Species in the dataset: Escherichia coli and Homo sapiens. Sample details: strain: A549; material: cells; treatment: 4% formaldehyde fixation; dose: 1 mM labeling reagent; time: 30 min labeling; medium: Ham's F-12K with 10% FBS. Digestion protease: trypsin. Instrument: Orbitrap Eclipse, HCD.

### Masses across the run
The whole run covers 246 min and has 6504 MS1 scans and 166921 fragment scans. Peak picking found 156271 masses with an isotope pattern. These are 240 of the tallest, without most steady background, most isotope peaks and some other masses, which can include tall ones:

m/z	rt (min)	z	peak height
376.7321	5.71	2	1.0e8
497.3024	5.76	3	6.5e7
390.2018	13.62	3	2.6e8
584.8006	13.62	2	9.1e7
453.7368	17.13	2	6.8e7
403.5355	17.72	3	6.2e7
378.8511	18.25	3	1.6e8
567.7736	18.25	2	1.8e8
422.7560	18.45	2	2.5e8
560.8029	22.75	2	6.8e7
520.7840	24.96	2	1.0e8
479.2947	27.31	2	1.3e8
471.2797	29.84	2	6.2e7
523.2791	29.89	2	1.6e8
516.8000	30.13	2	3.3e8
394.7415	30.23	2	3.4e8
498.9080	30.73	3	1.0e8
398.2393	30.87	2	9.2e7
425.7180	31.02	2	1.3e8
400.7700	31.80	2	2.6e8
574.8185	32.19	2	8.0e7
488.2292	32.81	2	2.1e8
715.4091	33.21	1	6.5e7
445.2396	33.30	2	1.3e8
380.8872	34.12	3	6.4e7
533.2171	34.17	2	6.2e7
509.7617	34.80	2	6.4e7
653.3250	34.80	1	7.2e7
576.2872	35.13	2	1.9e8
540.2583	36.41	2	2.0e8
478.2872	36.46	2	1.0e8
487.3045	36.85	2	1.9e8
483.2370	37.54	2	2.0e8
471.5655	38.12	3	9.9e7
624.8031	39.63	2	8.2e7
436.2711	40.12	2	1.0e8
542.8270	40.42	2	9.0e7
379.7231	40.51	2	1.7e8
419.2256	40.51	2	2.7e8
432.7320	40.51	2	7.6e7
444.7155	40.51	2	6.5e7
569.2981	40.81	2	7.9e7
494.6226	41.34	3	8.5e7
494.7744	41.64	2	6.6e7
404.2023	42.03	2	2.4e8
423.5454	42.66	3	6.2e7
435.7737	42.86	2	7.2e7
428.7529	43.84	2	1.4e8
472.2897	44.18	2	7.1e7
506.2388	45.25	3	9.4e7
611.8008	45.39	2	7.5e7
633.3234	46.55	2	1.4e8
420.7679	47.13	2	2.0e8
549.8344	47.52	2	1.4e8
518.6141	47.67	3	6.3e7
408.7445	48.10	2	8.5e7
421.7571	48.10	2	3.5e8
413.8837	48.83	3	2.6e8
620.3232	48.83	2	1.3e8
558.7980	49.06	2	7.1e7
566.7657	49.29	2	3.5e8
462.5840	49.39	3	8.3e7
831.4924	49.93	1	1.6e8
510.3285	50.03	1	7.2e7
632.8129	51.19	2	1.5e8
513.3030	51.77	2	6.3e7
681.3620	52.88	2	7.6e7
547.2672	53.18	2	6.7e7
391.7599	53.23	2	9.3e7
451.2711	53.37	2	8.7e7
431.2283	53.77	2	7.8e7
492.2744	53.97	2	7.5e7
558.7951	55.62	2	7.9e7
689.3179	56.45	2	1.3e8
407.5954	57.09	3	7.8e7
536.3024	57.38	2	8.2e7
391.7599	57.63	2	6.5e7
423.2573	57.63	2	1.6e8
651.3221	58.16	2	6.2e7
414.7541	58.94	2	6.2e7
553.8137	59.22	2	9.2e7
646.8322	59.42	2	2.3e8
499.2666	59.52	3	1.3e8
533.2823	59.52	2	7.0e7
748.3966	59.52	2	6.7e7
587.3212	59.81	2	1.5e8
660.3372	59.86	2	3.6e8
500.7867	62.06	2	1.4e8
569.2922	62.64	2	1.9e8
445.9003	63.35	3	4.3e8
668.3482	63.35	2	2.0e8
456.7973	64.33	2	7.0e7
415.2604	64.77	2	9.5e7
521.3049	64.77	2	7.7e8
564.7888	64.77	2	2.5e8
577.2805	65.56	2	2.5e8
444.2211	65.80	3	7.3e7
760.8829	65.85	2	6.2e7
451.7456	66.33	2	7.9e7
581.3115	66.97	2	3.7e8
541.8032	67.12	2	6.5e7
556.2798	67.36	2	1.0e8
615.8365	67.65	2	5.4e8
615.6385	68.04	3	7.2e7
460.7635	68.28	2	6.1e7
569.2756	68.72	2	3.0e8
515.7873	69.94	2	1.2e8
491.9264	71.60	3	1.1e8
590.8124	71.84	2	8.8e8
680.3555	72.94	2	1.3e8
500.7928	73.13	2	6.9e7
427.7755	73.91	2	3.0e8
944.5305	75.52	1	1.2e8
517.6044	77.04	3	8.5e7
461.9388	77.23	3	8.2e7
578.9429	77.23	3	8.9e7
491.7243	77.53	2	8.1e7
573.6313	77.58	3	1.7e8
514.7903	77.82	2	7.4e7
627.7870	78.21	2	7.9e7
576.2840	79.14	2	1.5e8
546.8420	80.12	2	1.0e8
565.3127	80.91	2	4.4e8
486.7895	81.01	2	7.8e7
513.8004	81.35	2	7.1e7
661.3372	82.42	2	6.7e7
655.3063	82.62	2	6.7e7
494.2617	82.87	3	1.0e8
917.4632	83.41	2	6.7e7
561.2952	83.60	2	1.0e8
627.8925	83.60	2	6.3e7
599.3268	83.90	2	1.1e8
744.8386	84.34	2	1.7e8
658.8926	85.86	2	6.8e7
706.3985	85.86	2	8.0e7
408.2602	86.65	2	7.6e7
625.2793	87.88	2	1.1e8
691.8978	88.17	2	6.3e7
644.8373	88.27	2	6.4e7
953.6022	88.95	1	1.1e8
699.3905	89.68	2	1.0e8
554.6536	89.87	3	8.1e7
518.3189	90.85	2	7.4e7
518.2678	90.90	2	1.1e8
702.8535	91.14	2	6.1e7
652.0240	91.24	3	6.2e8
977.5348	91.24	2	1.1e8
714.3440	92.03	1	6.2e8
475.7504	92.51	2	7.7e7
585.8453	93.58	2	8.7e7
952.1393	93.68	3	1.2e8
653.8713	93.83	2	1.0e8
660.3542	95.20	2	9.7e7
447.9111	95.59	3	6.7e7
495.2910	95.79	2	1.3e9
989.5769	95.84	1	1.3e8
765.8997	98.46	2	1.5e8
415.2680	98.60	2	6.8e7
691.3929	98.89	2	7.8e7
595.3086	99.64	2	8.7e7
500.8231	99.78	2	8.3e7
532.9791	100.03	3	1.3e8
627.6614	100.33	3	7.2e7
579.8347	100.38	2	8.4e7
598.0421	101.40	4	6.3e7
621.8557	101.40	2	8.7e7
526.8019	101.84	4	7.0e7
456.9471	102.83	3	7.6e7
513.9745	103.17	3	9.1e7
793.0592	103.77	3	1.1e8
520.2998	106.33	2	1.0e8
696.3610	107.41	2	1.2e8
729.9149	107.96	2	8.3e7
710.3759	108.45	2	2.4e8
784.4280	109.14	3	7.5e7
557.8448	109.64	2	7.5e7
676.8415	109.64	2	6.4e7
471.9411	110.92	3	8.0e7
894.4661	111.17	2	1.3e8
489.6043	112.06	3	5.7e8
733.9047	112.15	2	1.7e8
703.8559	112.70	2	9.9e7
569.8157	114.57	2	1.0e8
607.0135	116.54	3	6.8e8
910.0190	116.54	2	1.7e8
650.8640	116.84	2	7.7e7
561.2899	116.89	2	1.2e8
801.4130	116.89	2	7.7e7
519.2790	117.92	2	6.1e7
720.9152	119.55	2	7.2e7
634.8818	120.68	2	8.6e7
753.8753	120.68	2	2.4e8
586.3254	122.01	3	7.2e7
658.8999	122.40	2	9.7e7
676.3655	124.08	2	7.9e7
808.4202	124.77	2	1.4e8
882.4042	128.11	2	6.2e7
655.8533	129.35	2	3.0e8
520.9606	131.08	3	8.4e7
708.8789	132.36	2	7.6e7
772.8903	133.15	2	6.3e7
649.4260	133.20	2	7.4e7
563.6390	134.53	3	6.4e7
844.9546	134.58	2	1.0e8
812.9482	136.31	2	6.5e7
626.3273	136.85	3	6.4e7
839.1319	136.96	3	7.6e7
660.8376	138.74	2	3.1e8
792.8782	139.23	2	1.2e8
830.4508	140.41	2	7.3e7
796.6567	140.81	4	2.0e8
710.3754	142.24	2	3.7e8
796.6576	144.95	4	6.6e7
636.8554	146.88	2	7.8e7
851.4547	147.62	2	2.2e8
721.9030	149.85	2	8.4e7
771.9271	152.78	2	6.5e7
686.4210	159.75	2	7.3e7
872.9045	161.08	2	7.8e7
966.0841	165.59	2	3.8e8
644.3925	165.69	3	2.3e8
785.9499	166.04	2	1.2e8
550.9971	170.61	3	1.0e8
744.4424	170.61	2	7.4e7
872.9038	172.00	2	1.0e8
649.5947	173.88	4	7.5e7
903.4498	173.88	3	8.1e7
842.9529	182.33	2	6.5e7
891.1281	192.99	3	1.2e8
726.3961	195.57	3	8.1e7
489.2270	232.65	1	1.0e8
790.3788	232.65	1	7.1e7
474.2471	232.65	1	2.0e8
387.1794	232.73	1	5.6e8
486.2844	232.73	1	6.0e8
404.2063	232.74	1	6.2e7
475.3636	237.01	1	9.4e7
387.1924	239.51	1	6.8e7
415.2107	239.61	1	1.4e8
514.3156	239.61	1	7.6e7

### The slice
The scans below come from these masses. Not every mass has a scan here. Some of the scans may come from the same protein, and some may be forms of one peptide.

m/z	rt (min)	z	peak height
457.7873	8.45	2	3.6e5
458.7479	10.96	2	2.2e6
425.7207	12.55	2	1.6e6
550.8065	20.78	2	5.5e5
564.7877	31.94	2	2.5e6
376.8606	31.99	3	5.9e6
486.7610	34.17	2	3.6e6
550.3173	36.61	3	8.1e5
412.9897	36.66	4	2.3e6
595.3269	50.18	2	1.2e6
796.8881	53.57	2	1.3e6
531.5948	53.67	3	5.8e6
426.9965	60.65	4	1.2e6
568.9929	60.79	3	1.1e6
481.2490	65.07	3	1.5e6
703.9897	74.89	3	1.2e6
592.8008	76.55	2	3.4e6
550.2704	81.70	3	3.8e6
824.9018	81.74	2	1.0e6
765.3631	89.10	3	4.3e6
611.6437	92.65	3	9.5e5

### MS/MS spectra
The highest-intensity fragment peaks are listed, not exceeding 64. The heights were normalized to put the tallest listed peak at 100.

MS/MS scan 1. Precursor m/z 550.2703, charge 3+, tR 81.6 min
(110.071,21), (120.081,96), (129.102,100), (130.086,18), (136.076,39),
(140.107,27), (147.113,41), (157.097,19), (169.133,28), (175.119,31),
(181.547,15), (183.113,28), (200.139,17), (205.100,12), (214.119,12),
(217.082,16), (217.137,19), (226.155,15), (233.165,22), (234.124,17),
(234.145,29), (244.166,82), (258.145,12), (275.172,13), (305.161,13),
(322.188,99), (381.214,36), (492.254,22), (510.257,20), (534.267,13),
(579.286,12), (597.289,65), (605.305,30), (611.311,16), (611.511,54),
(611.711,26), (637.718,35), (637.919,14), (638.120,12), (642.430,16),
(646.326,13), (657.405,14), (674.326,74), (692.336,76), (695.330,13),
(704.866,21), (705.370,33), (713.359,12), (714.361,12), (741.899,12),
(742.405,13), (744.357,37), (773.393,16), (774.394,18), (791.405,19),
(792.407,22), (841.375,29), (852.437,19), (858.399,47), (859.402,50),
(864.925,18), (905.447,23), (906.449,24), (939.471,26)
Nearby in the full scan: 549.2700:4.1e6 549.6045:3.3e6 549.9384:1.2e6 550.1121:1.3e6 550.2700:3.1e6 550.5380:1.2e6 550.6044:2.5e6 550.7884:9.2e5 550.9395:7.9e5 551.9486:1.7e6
Interpretation: K(+56.03)HPDASVNFSEFSK - good, 85% or another sequence or form - speculative, 15%
From: High mobility group protein B1 (HMGB1, P09429)
Assignments: 110.071 = imm(H); 120.081 = imm(F); 129.102 = y1-H2O; 130.086 = y1-NH3; 147.113 = y1; 214.119 = internal VN; 217.082 = internal SE; 234.145 = y2; 258.145 = internal ASV; 305.161 = b2-NH3; 322.188 = b2; 381.214 = y3; 510.257 = y4; 534.267 = b4; 597.289 = y5; 605.305 = b5; 674.326 = b6-H2O; 692.336 = b6; 744.357 = y6; 773.393 = b7-H2O; 791.405 = b7; 841.375 = y7-NH3; 858.399 = y7; 859.402 = y7 M+1; 905.447 = b8; 906.449 = b8 M+1

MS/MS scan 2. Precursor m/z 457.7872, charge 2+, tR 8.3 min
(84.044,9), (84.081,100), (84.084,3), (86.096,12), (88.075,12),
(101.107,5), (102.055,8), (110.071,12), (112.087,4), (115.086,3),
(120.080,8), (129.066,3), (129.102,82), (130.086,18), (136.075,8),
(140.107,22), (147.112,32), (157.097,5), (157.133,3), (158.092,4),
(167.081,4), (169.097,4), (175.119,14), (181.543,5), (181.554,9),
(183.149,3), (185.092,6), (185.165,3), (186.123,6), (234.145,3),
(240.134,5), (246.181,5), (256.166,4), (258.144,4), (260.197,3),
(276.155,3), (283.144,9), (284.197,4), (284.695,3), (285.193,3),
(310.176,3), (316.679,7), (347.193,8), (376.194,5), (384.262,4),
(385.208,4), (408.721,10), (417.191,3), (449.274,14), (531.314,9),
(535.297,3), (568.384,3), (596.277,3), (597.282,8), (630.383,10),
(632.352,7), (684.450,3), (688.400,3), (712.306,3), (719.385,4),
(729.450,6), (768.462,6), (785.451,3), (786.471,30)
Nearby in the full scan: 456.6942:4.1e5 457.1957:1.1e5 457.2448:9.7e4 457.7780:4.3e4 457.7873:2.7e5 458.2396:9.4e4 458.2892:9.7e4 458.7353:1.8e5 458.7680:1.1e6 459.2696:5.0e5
Interpretation: KGVVK(+56.03)AEK - good, 90%
From: High mobility group protein B1 (HMGB1, P09429) (or a close relative)
Assignments: 84.044 = imm(E-H2O); 84.081 = imm(K-NH3); 101.107 = a1; 102.055 = imm(E); 129.102 = y1-H2O; 130.086 = y1-NH3; 147.112 = y1; 169.097 = b2-NH3; 186.123 = b2; 256.166 = internal GVV; 258.144 = y2-H2O; 276.155 = y2; 284.695 = b5 2+; 285.193 = b3; 347.193 = y3; 384.262 = b4; 385.208 = internal K(+56.03)AE; 449.274 = parent-NH3 2+; 531.314 = y4; 568.384 = b5; 630.383 = y5; 729.450 = y6; 768.462 = b7; 786.471 = y7

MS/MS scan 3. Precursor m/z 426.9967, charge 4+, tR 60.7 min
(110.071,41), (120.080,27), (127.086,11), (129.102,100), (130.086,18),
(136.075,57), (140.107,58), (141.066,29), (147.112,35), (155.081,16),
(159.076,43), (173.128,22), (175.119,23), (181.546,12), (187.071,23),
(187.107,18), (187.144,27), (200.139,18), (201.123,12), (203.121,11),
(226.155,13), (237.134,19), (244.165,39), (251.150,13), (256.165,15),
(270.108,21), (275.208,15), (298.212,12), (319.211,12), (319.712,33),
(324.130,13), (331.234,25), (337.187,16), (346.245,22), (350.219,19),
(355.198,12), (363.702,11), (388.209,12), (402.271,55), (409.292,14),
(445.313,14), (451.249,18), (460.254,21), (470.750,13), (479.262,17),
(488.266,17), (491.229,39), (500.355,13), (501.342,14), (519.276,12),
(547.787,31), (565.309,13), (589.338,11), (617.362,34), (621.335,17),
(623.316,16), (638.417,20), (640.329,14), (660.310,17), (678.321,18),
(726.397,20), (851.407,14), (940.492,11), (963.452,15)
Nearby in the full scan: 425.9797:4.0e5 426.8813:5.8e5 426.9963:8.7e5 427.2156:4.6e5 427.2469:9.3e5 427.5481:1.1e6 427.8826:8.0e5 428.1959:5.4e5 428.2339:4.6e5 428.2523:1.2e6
Interpretation: IK(+56.03)GEHPGLSIGDVAKK - fair, 80% or another sequence or form - speculative, 20%
From: High mobility group protein B1 (HMGB1, P09429) (or a close relative), if the peptide is right
Assignments: 110.071 = imm(H); 129.102 = y1-H2O; 130.086 = y1-NH3; 147.112 = y1; 275.208 = y2; 298.212 = b2; 346.245 = y3; 388.209 = b7 2+; 445.313 = y4; 479.262 = b9-H2O 2+; 488.266 = b9 2+; 617.362 = y6; 621.335 = b5

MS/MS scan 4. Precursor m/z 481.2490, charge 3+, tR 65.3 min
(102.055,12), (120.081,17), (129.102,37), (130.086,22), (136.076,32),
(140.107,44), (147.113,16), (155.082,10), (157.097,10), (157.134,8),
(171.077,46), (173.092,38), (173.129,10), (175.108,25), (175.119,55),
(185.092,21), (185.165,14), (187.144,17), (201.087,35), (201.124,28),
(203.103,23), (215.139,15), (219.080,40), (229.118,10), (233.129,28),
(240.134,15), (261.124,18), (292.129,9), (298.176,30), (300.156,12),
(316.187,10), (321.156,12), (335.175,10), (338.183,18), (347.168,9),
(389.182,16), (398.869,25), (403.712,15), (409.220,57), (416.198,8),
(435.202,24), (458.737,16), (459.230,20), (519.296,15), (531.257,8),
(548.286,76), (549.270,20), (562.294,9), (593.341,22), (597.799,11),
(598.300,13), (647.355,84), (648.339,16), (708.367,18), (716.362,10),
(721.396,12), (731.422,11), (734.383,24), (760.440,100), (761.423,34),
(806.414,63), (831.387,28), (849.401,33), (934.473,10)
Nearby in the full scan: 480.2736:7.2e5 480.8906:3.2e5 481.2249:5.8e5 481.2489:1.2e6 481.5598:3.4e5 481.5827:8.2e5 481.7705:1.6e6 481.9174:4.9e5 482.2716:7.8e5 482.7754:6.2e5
Interpretation: EKYEK(+56.03)DIAAYR - good, 85% or another sequence or form - speculative, 15%
From: High mobility group protein B1 (HMGB1, P09429) (or a close relative)
Assignments: 102.055 = a1; 136.076 = imm(Y); 175.119 = y1; 240.134 = b2-H2O; 300.156 = internal DIA; 321.156 = y2-NH3; 338.183 = y2; 409.220 = y3; 416.198 = b6-H2O 2+; 593.341 = y5; 648.339 = y10-NH3 2+; 708.367 = y6; 716.362 = b5-H2O; 831.387 = b6-H2O; 849.401 = b6

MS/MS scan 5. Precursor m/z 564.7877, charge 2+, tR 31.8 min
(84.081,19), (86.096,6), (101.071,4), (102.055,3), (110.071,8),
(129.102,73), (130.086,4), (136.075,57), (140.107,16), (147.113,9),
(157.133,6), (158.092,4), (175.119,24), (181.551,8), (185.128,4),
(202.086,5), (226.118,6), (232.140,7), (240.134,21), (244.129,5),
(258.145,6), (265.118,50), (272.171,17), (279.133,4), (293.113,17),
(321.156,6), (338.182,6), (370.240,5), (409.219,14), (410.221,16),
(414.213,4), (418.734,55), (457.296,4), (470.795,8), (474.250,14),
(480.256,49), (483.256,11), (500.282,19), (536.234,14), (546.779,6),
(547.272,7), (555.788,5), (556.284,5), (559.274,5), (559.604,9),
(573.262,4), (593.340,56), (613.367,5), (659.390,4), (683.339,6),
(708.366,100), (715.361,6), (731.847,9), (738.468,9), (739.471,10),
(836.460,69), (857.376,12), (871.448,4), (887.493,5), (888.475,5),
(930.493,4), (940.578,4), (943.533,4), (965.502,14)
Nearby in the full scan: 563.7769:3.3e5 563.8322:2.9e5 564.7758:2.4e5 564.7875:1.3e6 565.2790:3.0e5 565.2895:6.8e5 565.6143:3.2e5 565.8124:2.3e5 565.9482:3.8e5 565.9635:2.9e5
Against scan 4, the neutral mass is about 313.16 Da lighter. Recurring here: that scan's y1, y2, y3, y5 and y6. Shifted by that mass: scan 4's b6 to 536.234 (b4 here).
Interpretation: YEKDIAAYR - firm, 99%
From: High mobility group protein B1 (HMGB1, P09429) (or a close relative)
Assignments: 84.081 = imm(K-NH3); 86.096 = imm(L/I); 102.055 = imm(E); 136.075 = imm(Y); 157.133 = internal IA-CO; 158.092 = y1-NH3; 175.119 = y1; 185.128 = internal IA; 240.134 = internal EK-H2O; 244.129 = internal KD; 258.145 = internal EK; 265.118 = a2; 293.113 = b2; 321.156 = y2-NH3; 338.182 = y2; 409.219 = y3; 410.221 = y7-NH3 2+; 418.734 = y7 2+; 474.250 = y8-H2O 2+; 480.256 = y4; 483.256 = y8 2+; 536.234 = b4; 555.788 = parent-H2O 2+; 556.284 = parent-H2O 2+ M+1; 593.340 = y5; 708.366 = y6; 836.460 = y7; 965.502 = y8

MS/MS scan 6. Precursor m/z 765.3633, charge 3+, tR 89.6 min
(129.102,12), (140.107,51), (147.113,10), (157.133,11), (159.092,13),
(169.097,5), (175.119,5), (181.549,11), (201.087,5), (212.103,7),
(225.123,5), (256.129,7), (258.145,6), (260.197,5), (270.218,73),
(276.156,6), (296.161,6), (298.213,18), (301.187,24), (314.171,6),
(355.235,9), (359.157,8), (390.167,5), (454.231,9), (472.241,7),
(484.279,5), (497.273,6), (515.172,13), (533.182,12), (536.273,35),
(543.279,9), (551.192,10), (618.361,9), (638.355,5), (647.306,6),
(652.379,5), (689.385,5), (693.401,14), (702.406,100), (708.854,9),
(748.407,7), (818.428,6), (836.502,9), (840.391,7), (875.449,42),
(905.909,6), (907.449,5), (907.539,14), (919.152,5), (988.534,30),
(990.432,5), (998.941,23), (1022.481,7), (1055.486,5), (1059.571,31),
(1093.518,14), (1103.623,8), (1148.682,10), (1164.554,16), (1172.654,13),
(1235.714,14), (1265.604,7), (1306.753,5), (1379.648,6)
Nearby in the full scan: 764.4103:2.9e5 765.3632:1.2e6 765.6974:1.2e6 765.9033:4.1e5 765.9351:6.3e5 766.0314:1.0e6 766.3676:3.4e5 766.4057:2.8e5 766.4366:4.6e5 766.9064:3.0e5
Interpretation: K(+56.03)LGEMWNNTAADDKQPYEK - good, 90%
From: High mobility group protein B1 (HMGB1, P09429)
Assignments: 129.102 = y1-H2O; 147.113 = y1; 157.133 = a1; 159.092 = imm(W); 258.145 = y2-H2O; 270.218 = a2; 276.156 = y2; 298.213 = b2; 355.235 = b3; 359.157 = internal DDK; 390.167 = internal PYE; 454.231 = y7 2+; 484.279 = b4; 536.273 = y4; 647.306 = y5-NH3; 840.391 = y14 2+; 905.909 = y15 2+; 907.449 = y7; 990.432 = y17-NH3 2+; 998.941 = y17 2+; 1022.481 = y8; 1055.486 = y18 2+; 1093.518 = y9; 1164.554 = y10; 1265.604 = y11; 1379.648 = y12

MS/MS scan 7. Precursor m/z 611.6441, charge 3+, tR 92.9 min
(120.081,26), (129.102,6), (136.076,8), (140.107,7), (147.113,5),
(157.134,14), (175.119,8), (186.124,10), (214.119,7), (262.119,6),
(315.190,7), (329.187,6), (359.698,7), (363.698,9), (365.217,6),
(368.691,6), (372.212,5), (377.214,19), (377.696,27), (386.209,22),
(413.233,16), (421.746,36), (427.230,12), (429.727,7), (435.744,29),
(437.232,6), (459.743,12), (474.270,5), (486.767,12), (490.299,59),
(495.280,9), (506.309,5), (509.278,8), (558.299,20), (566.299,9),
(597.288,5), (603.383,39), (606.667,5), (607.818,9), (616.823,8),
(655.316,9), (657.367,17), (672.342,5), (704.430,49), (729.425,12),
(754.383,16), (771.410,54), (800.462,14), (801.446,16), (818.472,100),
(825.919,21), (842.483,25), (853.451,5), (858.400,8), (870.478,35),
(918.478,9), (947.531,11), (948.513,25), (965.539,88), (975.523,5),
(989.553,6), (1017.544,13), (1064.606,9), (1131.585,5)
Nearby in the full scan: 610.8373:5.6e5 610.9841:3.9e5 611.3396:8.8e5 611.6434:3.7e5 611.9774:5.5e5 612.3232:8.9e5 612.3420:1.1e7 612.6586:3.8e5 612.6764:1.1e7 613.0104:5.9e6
Interpretation: K(+56.03)K(+56.03)HPDASVNFSEFSK - speculative, 30% or another sequence or form - fair, 70%
From: High mobility group protein B1 (HMGB1, P09429), if the peptide is right
Assignments: 120.081 = imm(F); 129.102 = y1-H2O; 147.113 = y1; 157.134 = a1; 359.698 = b5 2+; 386.209 = b6-H2O 2+; 429.727 = b7-H2O 2+; 506.309 = b3; 597.288 = y5; 771.410 = b6-H2O; 858.400 = y7; 947.531 = a8; 975.523 = b8

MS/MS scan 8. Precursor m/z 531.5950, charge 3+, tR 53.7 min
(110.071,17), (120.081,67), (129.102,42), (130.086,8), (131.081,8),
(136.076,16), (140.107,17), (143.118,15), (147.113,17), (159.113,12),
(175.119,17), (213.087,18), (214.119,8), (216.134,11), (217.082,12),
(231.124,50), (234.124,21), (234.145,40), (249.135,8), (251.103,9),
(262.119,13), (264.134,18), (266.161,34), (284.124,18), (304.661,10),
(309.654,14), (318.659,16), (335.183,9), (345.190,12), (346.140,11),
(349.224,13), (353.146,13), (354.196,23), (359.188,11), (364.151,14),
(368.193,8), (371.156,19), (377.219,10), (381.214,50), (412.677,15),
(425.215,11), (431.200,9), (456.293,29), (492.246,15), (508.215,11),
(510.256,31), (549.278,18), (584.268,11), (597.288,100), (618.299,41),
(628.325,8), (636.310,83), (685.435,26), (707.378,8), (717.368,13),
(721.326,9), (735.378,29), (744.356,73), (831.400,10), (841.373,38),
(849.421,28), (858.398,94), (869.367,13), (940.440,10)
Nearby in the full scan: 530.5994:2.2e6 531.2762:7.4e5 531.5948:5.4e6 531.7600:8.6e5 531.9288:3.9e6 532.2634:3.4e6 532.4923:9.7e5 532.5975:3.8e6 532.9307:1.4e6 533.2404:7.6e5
Against scan 1, this peptide measures about 56.03 Da lighter. Shared peaks include that scan's y1, y2, y3, y4, y5, y6 and y7. Shifted by that mass: scan 1's b2 to 266.161, b5 to 549.278, b6 to 636.310, b7 to 735.378, b8 to 849.421.
Interpretation: KHPDASVNFSEFSK - firm, 99%
From: High mobility group protein B1 (HMGB1, P09429)
Assignments: 110.071 = imm(H); 120.081 = imm(F); 129.102 = y1-H2O; 130.086 = y1-NH3; 147.113 = y1; 213.087 = internal PD; 214.119 = internal VN; 216.134 = y2-H2O; 217.082 = internal SE; 234.124 = internal NF-CO; 234.145 = y2; 249.135 = b2-NH3; 262.119 = internal NF; 266.161 = b2; 284.124 = internal PDA; 309.654 = b6-H2O 2+; 318.659 = b6 2+; 346.140 = internal FSE-H2O; 359.188 = b7-H2O 2+; 364.151 = internal FSE; 368.193 = b7 2+; 371.156 = internal PDAS; 381.214 = y3; 425.215 = b8 2+; 492.246 = y4-H2O; 510.256 = y4; 549.278 = b5; 584.268 = internal PDASVN; 597.288 = y5; 618.299 = b6-H2O; 636.310 = b6; 717.368 = b7-H2O; 735.378 = b7; 744.356 = y6; 841.373 = y7-NH3; 849.421 = b8; 858.398 = y7; 940.440 = y8-NH3

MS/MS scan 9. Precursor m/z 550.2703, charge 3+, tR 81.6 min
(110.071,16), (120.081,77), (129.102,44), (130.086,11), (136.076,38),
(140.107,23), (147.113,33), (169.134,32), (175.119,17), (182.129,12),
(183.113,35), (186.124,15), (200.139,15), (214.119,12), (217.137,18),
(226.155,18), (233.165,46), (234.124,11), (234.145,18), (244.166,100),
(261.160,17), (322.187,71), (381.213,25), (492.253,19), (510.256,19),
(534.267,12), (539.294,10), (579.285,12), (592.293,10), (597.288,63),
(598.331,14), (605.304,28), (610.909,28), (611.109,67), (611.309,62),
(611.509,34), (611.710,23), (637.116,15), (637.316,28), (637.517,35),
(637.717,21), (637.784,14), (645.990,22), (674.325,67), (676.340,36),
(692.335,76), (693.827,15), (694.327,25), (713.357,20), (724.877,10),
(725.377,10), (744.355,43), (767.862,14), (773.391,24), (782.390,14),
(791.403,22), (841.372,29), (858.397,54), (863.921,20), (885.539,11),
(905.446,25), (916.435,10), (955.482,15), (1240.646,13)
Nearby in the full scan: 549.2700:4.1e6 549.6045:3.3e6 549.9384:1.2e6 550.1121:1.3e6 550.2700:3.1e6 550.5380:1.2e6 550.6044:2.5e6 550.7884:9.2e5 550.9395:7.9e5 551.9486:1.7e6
The same precursor as scan 1 and at about the same time. Recurring here: that scan's b8, y1, y2, y3, y4, y5, y6 and y7.
Interpretation: K(+56.03)HPDASVNFSEFSK - good, 90%
From: High mobility group protein B1 (HMGB1, P09429)
Assignments: 110.071 = imm(H); 120.081 = imm(F); 129.102 = y1-H2O; 130.086 = y1-NH3; 147.113 = y1; 186.124 = internal VN-CO; 214.119 = internal VN; 234.145 = y2; 322.187 = b2; 381.213 = y3; 510.256 = y4; 534.267 = b4; 597.288 = y5; 605.304 = b5; 674.325 = b6-H2O; 692.335 = b6; 744.355 = y6; 773.391 = b7-H2O; 791.403 = b7; 841.372 = y7-NH3; 858.397 = y7; 905.446 = b8

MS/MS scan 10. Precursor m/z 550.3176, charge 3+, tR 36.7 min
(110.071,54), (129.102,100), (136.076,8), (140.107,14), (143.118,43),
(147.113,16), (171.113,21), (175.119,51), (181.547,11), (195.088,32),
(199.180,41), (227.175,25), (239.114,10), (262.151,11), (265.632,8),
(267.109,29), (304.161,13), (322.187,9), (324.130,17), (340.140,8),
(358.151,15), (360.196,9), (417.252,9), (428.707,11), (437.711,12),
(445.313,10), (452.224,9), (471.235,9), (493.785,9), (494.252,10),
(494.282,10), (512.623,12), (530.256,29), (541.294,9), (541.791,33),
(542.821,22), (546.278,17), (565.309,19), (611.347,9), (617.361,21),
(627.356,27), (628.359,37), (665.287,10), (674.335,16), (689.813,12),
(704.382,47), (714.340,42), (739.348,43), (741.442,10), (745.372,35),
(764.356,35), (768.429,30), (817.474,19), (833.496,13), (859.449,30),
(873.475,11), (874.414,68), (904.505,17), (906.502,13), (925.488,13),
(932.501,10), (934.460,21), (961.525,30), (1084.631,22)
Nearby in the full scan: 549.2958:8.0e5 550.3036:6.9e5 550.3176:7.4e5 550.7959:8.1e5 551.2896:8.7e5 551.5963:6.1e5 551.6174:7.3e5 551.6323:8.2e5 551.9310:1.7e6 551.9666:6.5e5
Interpretation: IKGEHPGLSIGDVAKK - firm, 99%
From: High mobility group protein B1 (HMGB1, P09429) (or a close relative)
Assignments: 110.071 = imm(H); 129.102 = y1-H2O; 147.113 = y1; 360.196 = b7 2+; 445.313 = y4; 512.623 = y15 3+; 542.821 = y11 2+; 565.309 = b5; 611.347 = y12 2+; 617.361 = y6; 704.382 = y14 2+; 768.429 = y15 2+; 817.474 = y8; 1084.631 = y11
Probably co-isolated: LLEAQSHFR (2+, m/z 550.80): 175.119 = y1; 227.175 = b2; 322.187 = y2; 546.278 = y4; 674.335 = y5; 745.372 = y6; 874.414 = y7

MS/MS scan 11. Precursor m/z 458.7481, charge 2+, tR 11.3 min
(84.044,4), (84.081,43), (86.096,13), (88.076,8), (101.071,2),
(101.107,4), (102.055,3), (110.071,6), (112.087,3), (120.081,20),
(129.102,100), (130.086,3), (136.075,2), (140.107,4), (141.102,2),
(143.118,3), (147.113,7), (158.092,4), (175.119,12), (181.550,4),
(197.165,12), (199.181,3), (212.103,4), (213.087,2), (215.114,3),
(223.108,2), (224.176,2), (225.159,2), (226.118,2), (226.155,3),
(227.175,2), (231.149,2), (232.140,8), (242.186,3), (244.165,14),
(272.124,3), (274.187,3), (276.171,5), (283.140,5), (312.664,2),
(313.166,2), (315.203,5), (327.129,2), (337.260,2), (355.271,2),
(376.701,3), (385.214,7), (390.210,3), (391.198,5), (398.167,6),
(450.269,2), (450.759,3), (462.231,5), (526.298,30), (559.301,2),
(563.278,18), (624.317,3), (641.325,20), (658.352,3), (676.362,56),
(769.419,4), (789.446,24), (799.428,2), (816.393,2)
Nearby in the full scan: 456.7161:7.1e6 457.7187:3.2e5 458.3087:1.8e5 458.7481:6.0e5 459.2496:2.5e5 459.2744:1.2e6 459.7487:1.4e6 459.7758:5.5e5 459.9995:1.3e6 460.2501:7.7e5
Interpretation: FKDPNAPK - firm, 99%
From: High mobility group protein B1 (HMGB1, P09429) (or a close relative)
Assignments: 84.081 = imm(K-NH3); 101.107 = imm(K); 120.081 = imm(F); 129.102 = y1-H2O; 130.086 = y1-NH3; 147.113 = y1; 226.155 = y2-H2O; 244.165 = y2; 276.171 = b2; 283.140 = internal PNA; 315.203 = y3; 327.129 = internal DPN; 376.701 = y7-NH3 2+; 385.214 = y7 2+; 391.198 = b3; 398.167 = internal DPNA; 526.298 = y5; 641.325 = y6; 769.419 = y7

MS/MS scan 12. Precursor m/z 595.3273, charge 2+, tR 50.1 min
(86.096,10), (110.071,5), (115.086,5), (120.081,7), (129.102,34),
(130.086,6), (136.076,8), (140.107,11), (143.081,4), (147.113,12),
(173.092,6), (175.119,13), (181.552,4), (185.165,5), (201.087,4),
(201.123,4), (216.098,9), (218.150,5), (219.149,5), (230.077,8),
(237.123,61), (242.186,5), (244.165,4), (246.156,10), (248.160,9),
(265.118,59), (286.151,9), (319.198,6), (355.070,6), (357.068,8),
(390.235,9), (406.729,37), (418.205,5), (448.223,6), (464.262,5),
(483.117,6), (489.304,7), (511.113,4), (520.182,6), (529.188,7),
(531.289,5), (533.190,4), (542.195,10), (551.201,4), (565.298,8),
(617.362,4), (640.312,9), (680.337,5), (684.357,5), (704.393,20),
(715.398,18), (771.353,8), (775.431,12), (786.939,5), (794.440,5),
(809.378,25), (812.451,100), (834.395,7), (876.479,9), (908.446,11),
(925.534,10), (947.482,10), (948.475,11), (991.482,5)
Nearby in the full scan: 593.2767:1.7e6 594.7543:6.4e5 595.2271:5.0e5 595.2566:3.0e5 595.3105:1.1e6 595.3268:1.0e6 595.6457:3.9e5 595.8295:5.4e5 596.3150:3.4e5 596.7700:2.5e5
Interpretation: TYIPPK(+56.03)GETK - good, 90%
From: High mobility group protein B1 (HMGB1, P09429) (or a close relative)
Assignments: 86.096 = imm(L/I); 129.102 = y1-H2O; 130.086 = y1-NH3; 136.076 = imm(Y); 147.113 = y1; 237.123 = a2; 248.160 = y2; 265.118 = b2; 406.729 = y7 2+; 565.298 = internal PPK(+56.03)GE; 715.398 = y6; 794.440 = y7-H2O; 812.451 = y7; 925.534 = y8

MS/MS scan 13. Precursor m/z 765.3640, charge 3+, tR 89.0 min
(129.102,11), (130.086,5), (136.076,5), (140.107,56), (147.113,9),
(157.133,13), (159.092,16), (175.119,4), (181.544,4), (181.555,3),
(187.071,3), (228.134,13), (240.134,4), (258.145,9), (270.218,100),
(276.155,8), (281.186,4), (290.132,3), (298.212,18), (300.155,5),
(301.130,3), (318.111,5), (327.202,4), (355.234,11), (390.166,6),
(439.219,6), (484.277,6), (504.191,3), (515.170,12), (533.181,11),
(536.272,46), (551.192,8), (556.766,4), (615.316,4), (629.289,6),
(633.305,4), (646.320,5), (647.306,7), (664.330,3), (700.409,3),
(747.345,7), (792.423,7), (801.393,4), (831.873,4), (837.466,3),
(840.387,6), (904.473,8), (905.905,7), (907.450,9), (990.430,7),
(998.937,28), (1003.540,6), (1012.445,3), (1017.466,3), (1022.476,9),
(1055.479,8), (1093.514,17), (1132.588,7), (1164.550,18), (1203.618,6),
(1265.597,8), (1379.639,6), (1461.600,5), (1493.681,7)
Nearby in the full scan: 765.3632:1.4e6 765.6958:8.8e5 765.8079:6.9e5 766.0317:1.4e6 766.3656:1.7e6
The same precursor as scan 6. Shared peaks include that scan's y9, y10, y11, y12, y14 2+, y15 2+, y17 2+ and y18 2+.
Interpretation: K(+56.03)LGEMWNNTAADDKQPYEK - good, 85% or (+56.03)-KLGEMWNNTAADDKQPYEK - speculative, 5%
These differ only in where the modification sits.
From: High mobility group protein B1 (HMGB1, P09429)
Assignments for the leading candidate: 129.102 = y1-H2O; 130.086 = y1-NH3; 136.076 = imm(Y); 147.113 = y1; 157.133 = a1; 159.092 = imm(W); 187.071 = internal GE; 258.145 = y2-H2O; 270.218 = a2; 276.155 = y2; 281.186 = b2-NH3; 298.212 = b2; 300.155 = internal LGE; 301.130 = internal WN; 318.111 = internal GEM; 355.234 = b3; 390.166 = internal PYE; 439.219 = y3; 484.277 = b4; 504.191 = internal GEMW; 536.272 = y4; 556.766 = b9-H2O 2+; 615.316 = b5; 633.305 = y11 2+; 646.320 = y5-H2O; 647.306 = y5-NH3; 664.330 = y5; 747.345 = y13 2+; 792.423 = y6; 801.393 = b6; 831.873 = y14-NH3 2+; 840.387 = y14 2+; 905.905 = y15 2+; 907.450 = y7; 990.430 = y17-NH3 2+; 998.937 = y17 2+; 1012.445 = b8-NH3; 1022.476 = y8; 1055.479 = y18 2+; 1093.514 = y9; 1164.550 = y10; 1265.597 = y11; 1379.639 = y12; 1493.681 = y13

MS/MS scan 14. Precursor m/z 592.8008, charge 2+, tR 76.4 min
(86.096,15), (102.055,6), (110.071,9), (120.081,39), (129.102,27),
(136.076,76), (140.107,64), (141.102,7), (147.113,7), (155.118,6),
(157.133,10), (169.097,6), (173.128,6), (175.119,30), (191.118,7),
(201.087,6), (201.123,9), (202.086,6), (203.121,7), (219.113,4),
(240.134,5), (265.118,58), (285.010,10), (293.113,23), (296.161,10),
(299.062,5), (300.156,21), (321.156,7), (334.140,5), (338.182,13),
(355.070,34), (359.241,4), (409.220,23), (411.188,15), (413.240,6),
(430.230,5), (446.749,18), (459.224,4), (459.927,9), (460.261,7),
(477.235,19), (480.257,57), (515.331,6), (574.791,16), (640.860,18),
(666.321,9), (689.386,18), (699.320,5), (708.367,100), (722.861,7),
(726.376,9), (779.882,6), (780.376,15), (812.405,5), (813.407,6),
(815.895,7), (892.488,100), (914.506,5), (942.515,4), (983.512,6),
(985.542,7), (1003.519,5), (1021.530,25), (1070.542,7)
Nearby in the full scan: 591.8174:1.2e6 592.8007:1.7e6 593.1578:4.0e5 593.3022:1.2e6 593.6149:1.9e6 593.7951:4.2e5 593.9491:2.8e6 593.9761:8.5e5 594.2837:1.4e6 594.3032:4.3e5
Compared with scan 5, this peptide measures about 56.03 Da heavier. Shared peaks include scan 5's b2, y1, y2, y3, y4 and y6. Shifted by that mass, divided by the ion's charge: that scan's y7 to 892.488, y7 2+ to 446.749, y8 to 1021.530.
Interpretation: YEK(+56.03)DIAAYR - good, 90%
From: High mobility group protein B1 (HMGB1, P09429) (or a close relative)
Assignments: 86.096 = imm(L/I); 102.055 = imm(E); 136.076 = imm(Y); 175.119 = y1; 265.118 = a2; 293.113 = b2; 300.156 = internal K(+56.03)D; 321.156 = y2-NH3; 338.182 = y2; 409.220 = y3; 413.240 = internal K(+56.03)DI; 446.749 = y7 2+; 459.224 = b3-H2O; 477.235 = b3; 480.257 = y4; 708.367 = y6; 892.488 = y7; 1003.519 = y8-H2O; 1021.530 = y8

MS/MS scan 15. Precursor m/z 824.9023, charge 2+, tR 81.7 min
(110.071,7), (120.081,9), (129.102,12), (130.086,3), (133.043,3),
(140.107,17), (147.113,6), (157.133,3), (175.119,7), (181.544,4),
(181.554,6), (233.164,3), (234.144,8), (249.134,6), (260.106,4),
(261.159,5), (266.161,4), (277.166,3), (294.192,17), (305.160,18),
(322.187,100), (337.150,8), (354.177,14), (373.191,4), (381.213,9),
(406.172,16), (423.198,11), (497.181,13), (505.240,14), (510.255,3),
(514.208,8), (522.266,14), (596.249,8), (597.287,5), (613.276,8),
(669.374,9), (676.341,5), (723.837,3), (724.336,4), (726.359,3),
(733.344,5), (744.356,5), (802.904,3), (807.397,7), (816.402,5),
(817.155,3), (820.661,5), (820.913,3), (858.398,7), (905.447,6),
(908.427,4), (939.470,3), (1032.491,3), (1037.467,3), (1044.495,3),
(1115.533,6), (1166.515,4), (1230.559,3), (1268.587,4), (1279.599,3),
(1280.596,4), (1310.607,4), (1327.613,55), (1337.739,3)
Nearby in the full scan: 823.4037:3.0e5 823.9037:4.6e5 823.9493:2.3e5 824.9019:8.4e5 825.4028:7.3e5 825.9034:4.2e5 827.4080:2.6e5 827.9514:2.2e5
The same neutral mass as scan 1, at another charge and at about the same time. Shared peaks include that scan's b8, y1, y2, y3, y4, y5, y6 and y7.
Interpretation: K(+56.03)HPDASVNFSEFSK - good, 90%
From: High mobility group protein B1 (HMGB1, P09429)
Assignments: 110.071 = imm(H); 120.081 = imm(F); 129.102 = y1-H2O; 130.086 = y1-NH3; 147.113 = y1; 157.133 = a1; 234.144 = y2; 294.192 = a2; 305.160 = b2-NH3; 322.187 = b2; 381.213 = y3; 510.255 = y4; 597.287 = y5; 723.837 = y13-H2O 2+; 724.336 = y13-H2O 2+ M+1; 744.356 = y6; 858.398 = y7; 905.447 = b8; 1044.495 = y9; 1115.533 = y10; 1230.559 = y11; 1268.587 = b11; 1327.613 = y12

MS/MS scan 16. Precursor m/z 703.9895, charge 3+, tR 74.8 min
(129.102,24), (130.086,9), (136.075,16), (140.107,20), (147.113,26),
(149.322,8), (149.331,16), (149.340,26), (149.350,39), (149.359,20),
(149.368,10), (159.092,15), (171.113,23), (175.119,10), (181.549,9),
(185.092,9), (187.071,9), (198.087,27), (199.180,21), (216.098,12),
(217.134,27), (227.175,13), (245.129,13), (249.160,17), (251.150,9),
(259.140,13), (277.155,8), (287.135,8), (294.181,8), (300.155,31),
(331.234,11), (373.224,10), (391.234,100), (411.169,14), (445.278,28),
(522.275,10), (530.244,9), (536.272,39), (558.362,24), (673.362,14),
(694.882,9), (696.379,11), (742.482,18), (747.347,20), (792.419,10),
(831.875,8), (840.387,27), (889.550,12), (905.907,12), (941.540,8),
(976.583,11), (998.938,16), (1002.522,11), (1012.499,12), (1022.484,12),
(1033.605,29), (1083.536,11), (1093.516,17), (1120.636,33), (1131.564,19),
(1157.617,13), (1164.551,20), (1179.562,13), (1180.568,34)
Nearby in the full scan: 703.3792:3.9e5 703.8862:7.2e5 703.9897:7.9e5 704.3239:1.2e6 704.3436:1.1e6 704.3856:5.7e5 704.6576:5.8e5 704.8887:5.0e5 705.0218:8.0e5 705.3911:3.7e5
Compared with scan 6, this peptide measures about 184.12 Da lighter. Shared peaks include that scan's y1, y4, y8, y9, y10, y14 2+, y15 2+ and y17 2+. Moved by the same mass: that scan's b3 to 171.113 (b2 here), b4 to 300.155 (b3 here).
Interpretation: LGEMWNNTAADDKQPYEK - firm, 99%
From: High mobility group protein B1 (HMGB1, P09429)
Assignments: 129.102 = y1-H2O; 130.086 = y1-NH3; 136.075 = imm(Y); 147.113 = y1; 159.092 = imm(W); 171.113 = b2; 287.135 = internal NTA; 300.155 = b3; 536.272 = y4; 747.347 = y13 2+; 792.419 = y6; 831.875 = y14-NH3 2+; 840.387 = y14 2+; 905.907 = y15 2+; 998.938 = y17 2+; 1022.484 = y8; 1093.516 = y9; 1164.551 = y10

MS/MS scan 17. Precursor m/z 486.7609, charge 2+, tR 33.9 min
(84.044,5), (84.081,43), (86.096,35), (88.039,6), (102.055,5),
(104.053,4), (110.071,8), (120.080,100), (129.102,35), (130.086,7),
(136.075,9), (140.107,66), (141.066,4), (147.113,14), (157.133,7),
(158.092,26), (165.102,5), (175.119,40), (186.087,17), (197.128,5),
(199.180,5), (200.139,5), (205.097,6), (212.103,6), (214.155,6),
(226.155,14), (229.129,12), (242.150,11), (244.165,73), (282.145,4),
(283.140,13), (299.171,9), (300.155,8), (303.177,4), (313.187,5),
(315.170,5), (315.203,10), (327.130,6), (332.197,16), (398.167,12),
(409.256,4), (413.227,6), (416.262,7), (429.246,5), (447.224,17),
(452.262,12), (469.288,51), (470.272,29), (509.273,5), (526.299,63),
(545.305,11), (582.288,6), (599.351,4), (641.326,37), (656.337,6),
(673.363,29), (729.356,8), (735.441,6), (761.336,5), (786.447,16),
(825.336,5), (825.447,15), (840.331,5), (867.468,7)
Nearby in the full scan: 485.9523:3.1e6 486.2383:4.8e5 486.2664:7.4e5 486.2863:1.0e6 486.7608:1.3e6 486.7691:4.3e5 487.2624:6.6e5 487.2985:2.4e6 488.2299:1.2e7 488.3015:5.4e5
Relative to scan 11, this peptide measures about 56.03 Da heavier. The peaks in common include scan 11's y1, y2, y3, y5 and y6. Shifted by that mass, divided by the ion's charge: that scan's b2 to 332.197, b3 to 447.224, y7 to 825.447, y7 2+ to 413.227.
Interpretation: FK(+56.03)DPNAPK - good, 90%
From: High mobility group protein B1 (HMGB1, P09429) (or a close relative)
Assignments: 84.081 = imm(K-NH3); 88.039 = imm(D); 120.080 = imm(F); 129.102 = y1-H2O; 130.086 = y1-NH3; 147.113 = y1; 226.155 = y2-H2O; 244.165 = y2; 283.140 = internal PNA; 315.170 = b2-NH3; 315.203 = y3; 327.130 = internal DPN; 332.197 = b2; 398.167 = internal DPNA; 413.227 = y7 2+; 429.246 = y4; 447.224 = b3; 509.273 = y5-NH3; 526.299 = y5; 641.326 = y6; 729.356 = b6; 825.447 = y7

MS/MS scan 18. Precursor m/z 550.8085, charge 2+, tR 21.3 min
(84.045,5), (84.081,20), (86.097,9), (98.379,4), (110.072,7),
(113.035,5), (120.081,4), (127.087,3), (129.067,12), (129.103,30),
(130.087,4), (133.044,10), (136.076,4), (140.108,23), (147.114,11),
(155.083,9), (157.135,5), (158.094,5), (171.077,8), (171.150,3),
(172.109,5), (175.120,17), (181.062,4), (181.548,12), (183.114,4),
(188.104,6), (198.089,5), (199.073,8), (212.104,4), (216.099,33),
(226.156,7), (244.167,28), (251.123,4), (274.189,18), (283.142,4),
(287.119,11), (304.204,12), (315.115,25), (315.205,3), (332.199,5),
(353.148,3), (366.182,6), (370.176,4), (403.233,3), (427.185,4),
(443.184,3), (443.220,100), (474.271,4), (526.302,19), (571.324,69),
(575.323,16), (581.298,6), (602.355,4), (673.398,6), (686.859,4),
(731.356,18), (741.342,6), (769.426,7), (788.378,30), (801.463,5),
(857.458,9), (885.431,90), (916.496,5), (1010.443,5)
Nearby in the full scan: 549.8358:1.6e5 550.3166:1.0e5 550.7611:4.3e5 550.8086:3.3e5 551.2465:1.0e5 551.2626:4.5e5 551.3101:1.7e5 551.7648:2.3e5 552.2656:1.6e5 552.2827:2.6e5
Relative to scan 17, the neutral mass is about 128.10 Da heavier. Shared peaks include scan 17's y1, y2, y3 and y5. Shifted by that mass: that scan's b3 to 575.323 (b4 here), b6 to 857.458 (b7 here), y6 to 769.426 (y7 here).
Interpretation: K(+56.03)FKDPNAPK - good, 90%
From: High mobility group protein B1 (HMGB1, P09429) (or a close relative)
Assignments: 84.081 = imm(K-NH3); 120.081 = imm(F); 129.103 = y1-H2O; 130.087 = y1-NH3; 147.114 = y1; 157.135 = a1; 226.156 = y2-H2O; 244.167 = y2; 304.204 = a2; 315.205 = y3; 332.199 = b2; 526.302 = y5; 575.323 = b4; 769.426 = y7; 857.458 = b7; 916.496 = y8

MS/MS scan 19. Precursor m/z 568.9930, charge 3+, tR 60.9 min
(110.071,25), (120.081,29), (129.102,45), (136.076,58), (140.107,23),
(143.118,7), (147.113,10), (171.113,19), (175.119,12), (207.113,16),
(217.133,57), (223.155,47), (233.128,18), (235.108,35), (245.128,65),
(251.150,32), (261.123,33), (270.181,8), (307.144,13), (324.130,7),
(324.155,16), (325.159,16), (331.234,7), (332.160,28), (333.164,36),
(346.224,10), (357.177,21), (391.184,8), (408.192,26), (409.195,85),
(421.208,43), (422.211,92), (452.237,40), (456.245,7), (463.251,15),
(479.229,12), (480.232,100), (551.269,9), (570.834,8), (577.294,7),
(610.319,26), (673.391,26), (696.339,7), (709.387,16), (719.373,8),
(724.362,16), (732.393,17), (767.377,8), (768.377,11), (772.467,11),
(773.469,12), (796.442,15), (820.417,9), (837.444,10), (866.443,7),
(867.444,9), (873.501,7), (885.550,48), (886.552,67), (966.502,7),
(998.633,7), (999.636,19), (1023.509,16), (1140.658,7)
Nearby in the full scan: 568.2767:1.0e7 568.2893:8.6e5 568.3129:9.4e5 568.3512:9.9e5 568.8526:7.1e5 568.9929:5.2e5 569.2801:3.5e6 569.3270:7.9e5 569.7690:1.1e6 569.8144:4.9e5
Interpretation: IKGEHPGLSIGDVAK(+56.03)K - tentative, 40% or another sequence or form - tentative, 60%
From: High mobility group protein B1 (HMGB1, P09429) (or a close relative), if the peptide is right
Assignments: 110.071 = imm(H); 129.102 = y1-H2O; 147.113 = y1; 331.234 = y2; 570.834 = y11 2+; 673.391 = y6; 732.393 = y14 2+; 796.442 = y15 2+; 873.501 = y8; 1140.658 = y11

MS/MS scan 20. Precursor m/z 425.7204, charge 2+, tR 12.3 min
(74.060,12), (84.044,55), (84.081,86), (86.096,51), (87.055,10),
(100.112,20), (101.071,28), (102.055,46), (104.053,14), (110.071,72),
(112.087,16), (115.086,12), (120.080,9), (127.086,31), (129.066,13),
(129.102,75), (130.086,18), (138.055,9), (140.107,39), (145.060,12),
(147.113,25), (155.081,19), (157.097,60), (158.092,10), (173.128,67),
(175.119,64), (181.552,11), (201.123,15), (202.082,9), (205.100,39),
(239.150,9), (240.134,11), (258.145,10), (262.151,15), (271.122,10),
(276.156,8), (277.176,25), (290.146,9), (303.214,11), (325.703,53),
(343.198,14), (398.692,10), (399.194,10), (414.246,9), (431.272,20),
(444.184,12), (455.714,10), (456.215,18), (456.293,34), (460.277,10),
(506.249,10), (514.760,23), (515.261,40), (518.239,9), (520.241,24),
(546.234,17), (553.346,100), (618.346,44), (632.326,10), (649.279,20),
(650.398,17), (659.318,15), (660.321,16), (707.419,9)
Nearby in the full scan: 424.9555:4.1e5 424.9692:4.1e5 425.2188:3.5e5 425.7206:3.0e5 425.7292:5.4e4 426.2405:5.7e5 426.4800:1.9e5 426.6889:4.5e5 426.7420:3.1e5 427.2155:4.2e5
Interpretation: TMSAK(+56.03)EK - tentative, 40% or another sequence or form - tentative, 60%
From: High mobility group protein B1 (HMGB1, P09429) (or a close relative), if the peptide is right
Assignments: 74.060 = a1; 84.044 = imm(E-H2O); 84.081 = imm(K-NH3); 102.055 = imm(E); 104.053 = imm(M); 129.102 = y1-H2O; 130.086 = y1-NH3; 147.113 = y1; 205.100 = a2; 258.145 = y2-H2O; 276.156 = y2; 460.277 = y3; 618.346 = y5

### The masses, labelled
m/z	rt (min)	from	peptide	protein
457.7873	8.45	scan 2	KGVVK(+56.03)AEK	HMGB1 (or a close relative)
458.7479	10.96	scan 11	FKDPNAPK	HMGB1 (or a close relative)
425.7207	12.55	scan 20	TMSAK(+56.03)EK (only a guess)	HMGB1 (or a close relative), if the peptide is right
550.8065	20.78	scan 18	K(+56.03)FKDPNAPK	HMGB1 (or a close relative)
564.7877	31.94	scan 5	YEKDIAAYR	HMGB1 (or a close relative)
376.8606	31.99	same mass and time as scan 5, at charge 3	YEKDIAAYR	HMGB1 (or a close relative)
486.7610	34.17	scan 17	FK(+56.03)DPNAPK	HMGB1 (or a close relative)
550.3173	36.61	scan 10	IKGEHPGLSIGDVAKK	HMGB1 (or a close relative)
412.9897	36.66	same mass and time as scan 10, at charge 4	IKGEHPGLSIGDVAKK	HMGB1 (or a close relative)
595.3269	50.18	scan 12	TYIPPK(+56.03)GETK	HMGB1 (or a close relative)
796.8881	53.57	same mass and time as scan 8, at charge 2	KHPDASVNFSEFSK	HMGB1
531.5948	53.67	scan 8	KHPDASVNFSEFSK	HMGB1
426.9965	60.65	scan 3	IK(+56.03)GEHPGLSIGDVAKK (uncertain)	HMGB1 (or a close relative), if the peptide is right
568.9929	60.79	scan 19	IKGEHPGLSIGDVAK(+56.03)K (only a guess)	HMGB1 (or a close relative), if the peptide is right
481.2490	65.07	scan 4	EKYEK(+56.03)DIAAYR	HMGB1 (or a close relative)
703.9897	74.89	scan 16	LGEMWNNTAADDKQPYEK	HMGB1
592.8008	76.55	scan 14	YEK(+56.03)DIAAYR	HMGB1 (or a close relative)
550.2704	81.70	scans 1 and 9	K(+56.03)HPDASVNFSEFSK	HMGB1
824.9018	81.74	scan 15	K(+56.03)HPDASVNFSEFSK	HMGB1
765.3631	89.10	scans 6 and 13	K(+56.03)LGEMWNNTAADDKQPYEK	HMGB1
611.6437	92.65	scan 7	K(+56.03)K(+56.03)HPDASVNFSEFSK (only a guess)	HMGB1, if the peptide is right

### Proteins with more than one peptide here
- Scans 1, 2, 4, 5, 6, 8, 9, 10, 11, 12, 13, 14, 15, 16, 17 and 18: 10 peptides of High mobility group protein B1 (HMGB1, P09429). These scans cover residues 30-43, 77-86, 88-96, 113-146, 153-163 and 173-180 of its 215 residues. 7 of the peptides could also come from a close relative. Scans 3, 7, 19 and 20 may belong here too.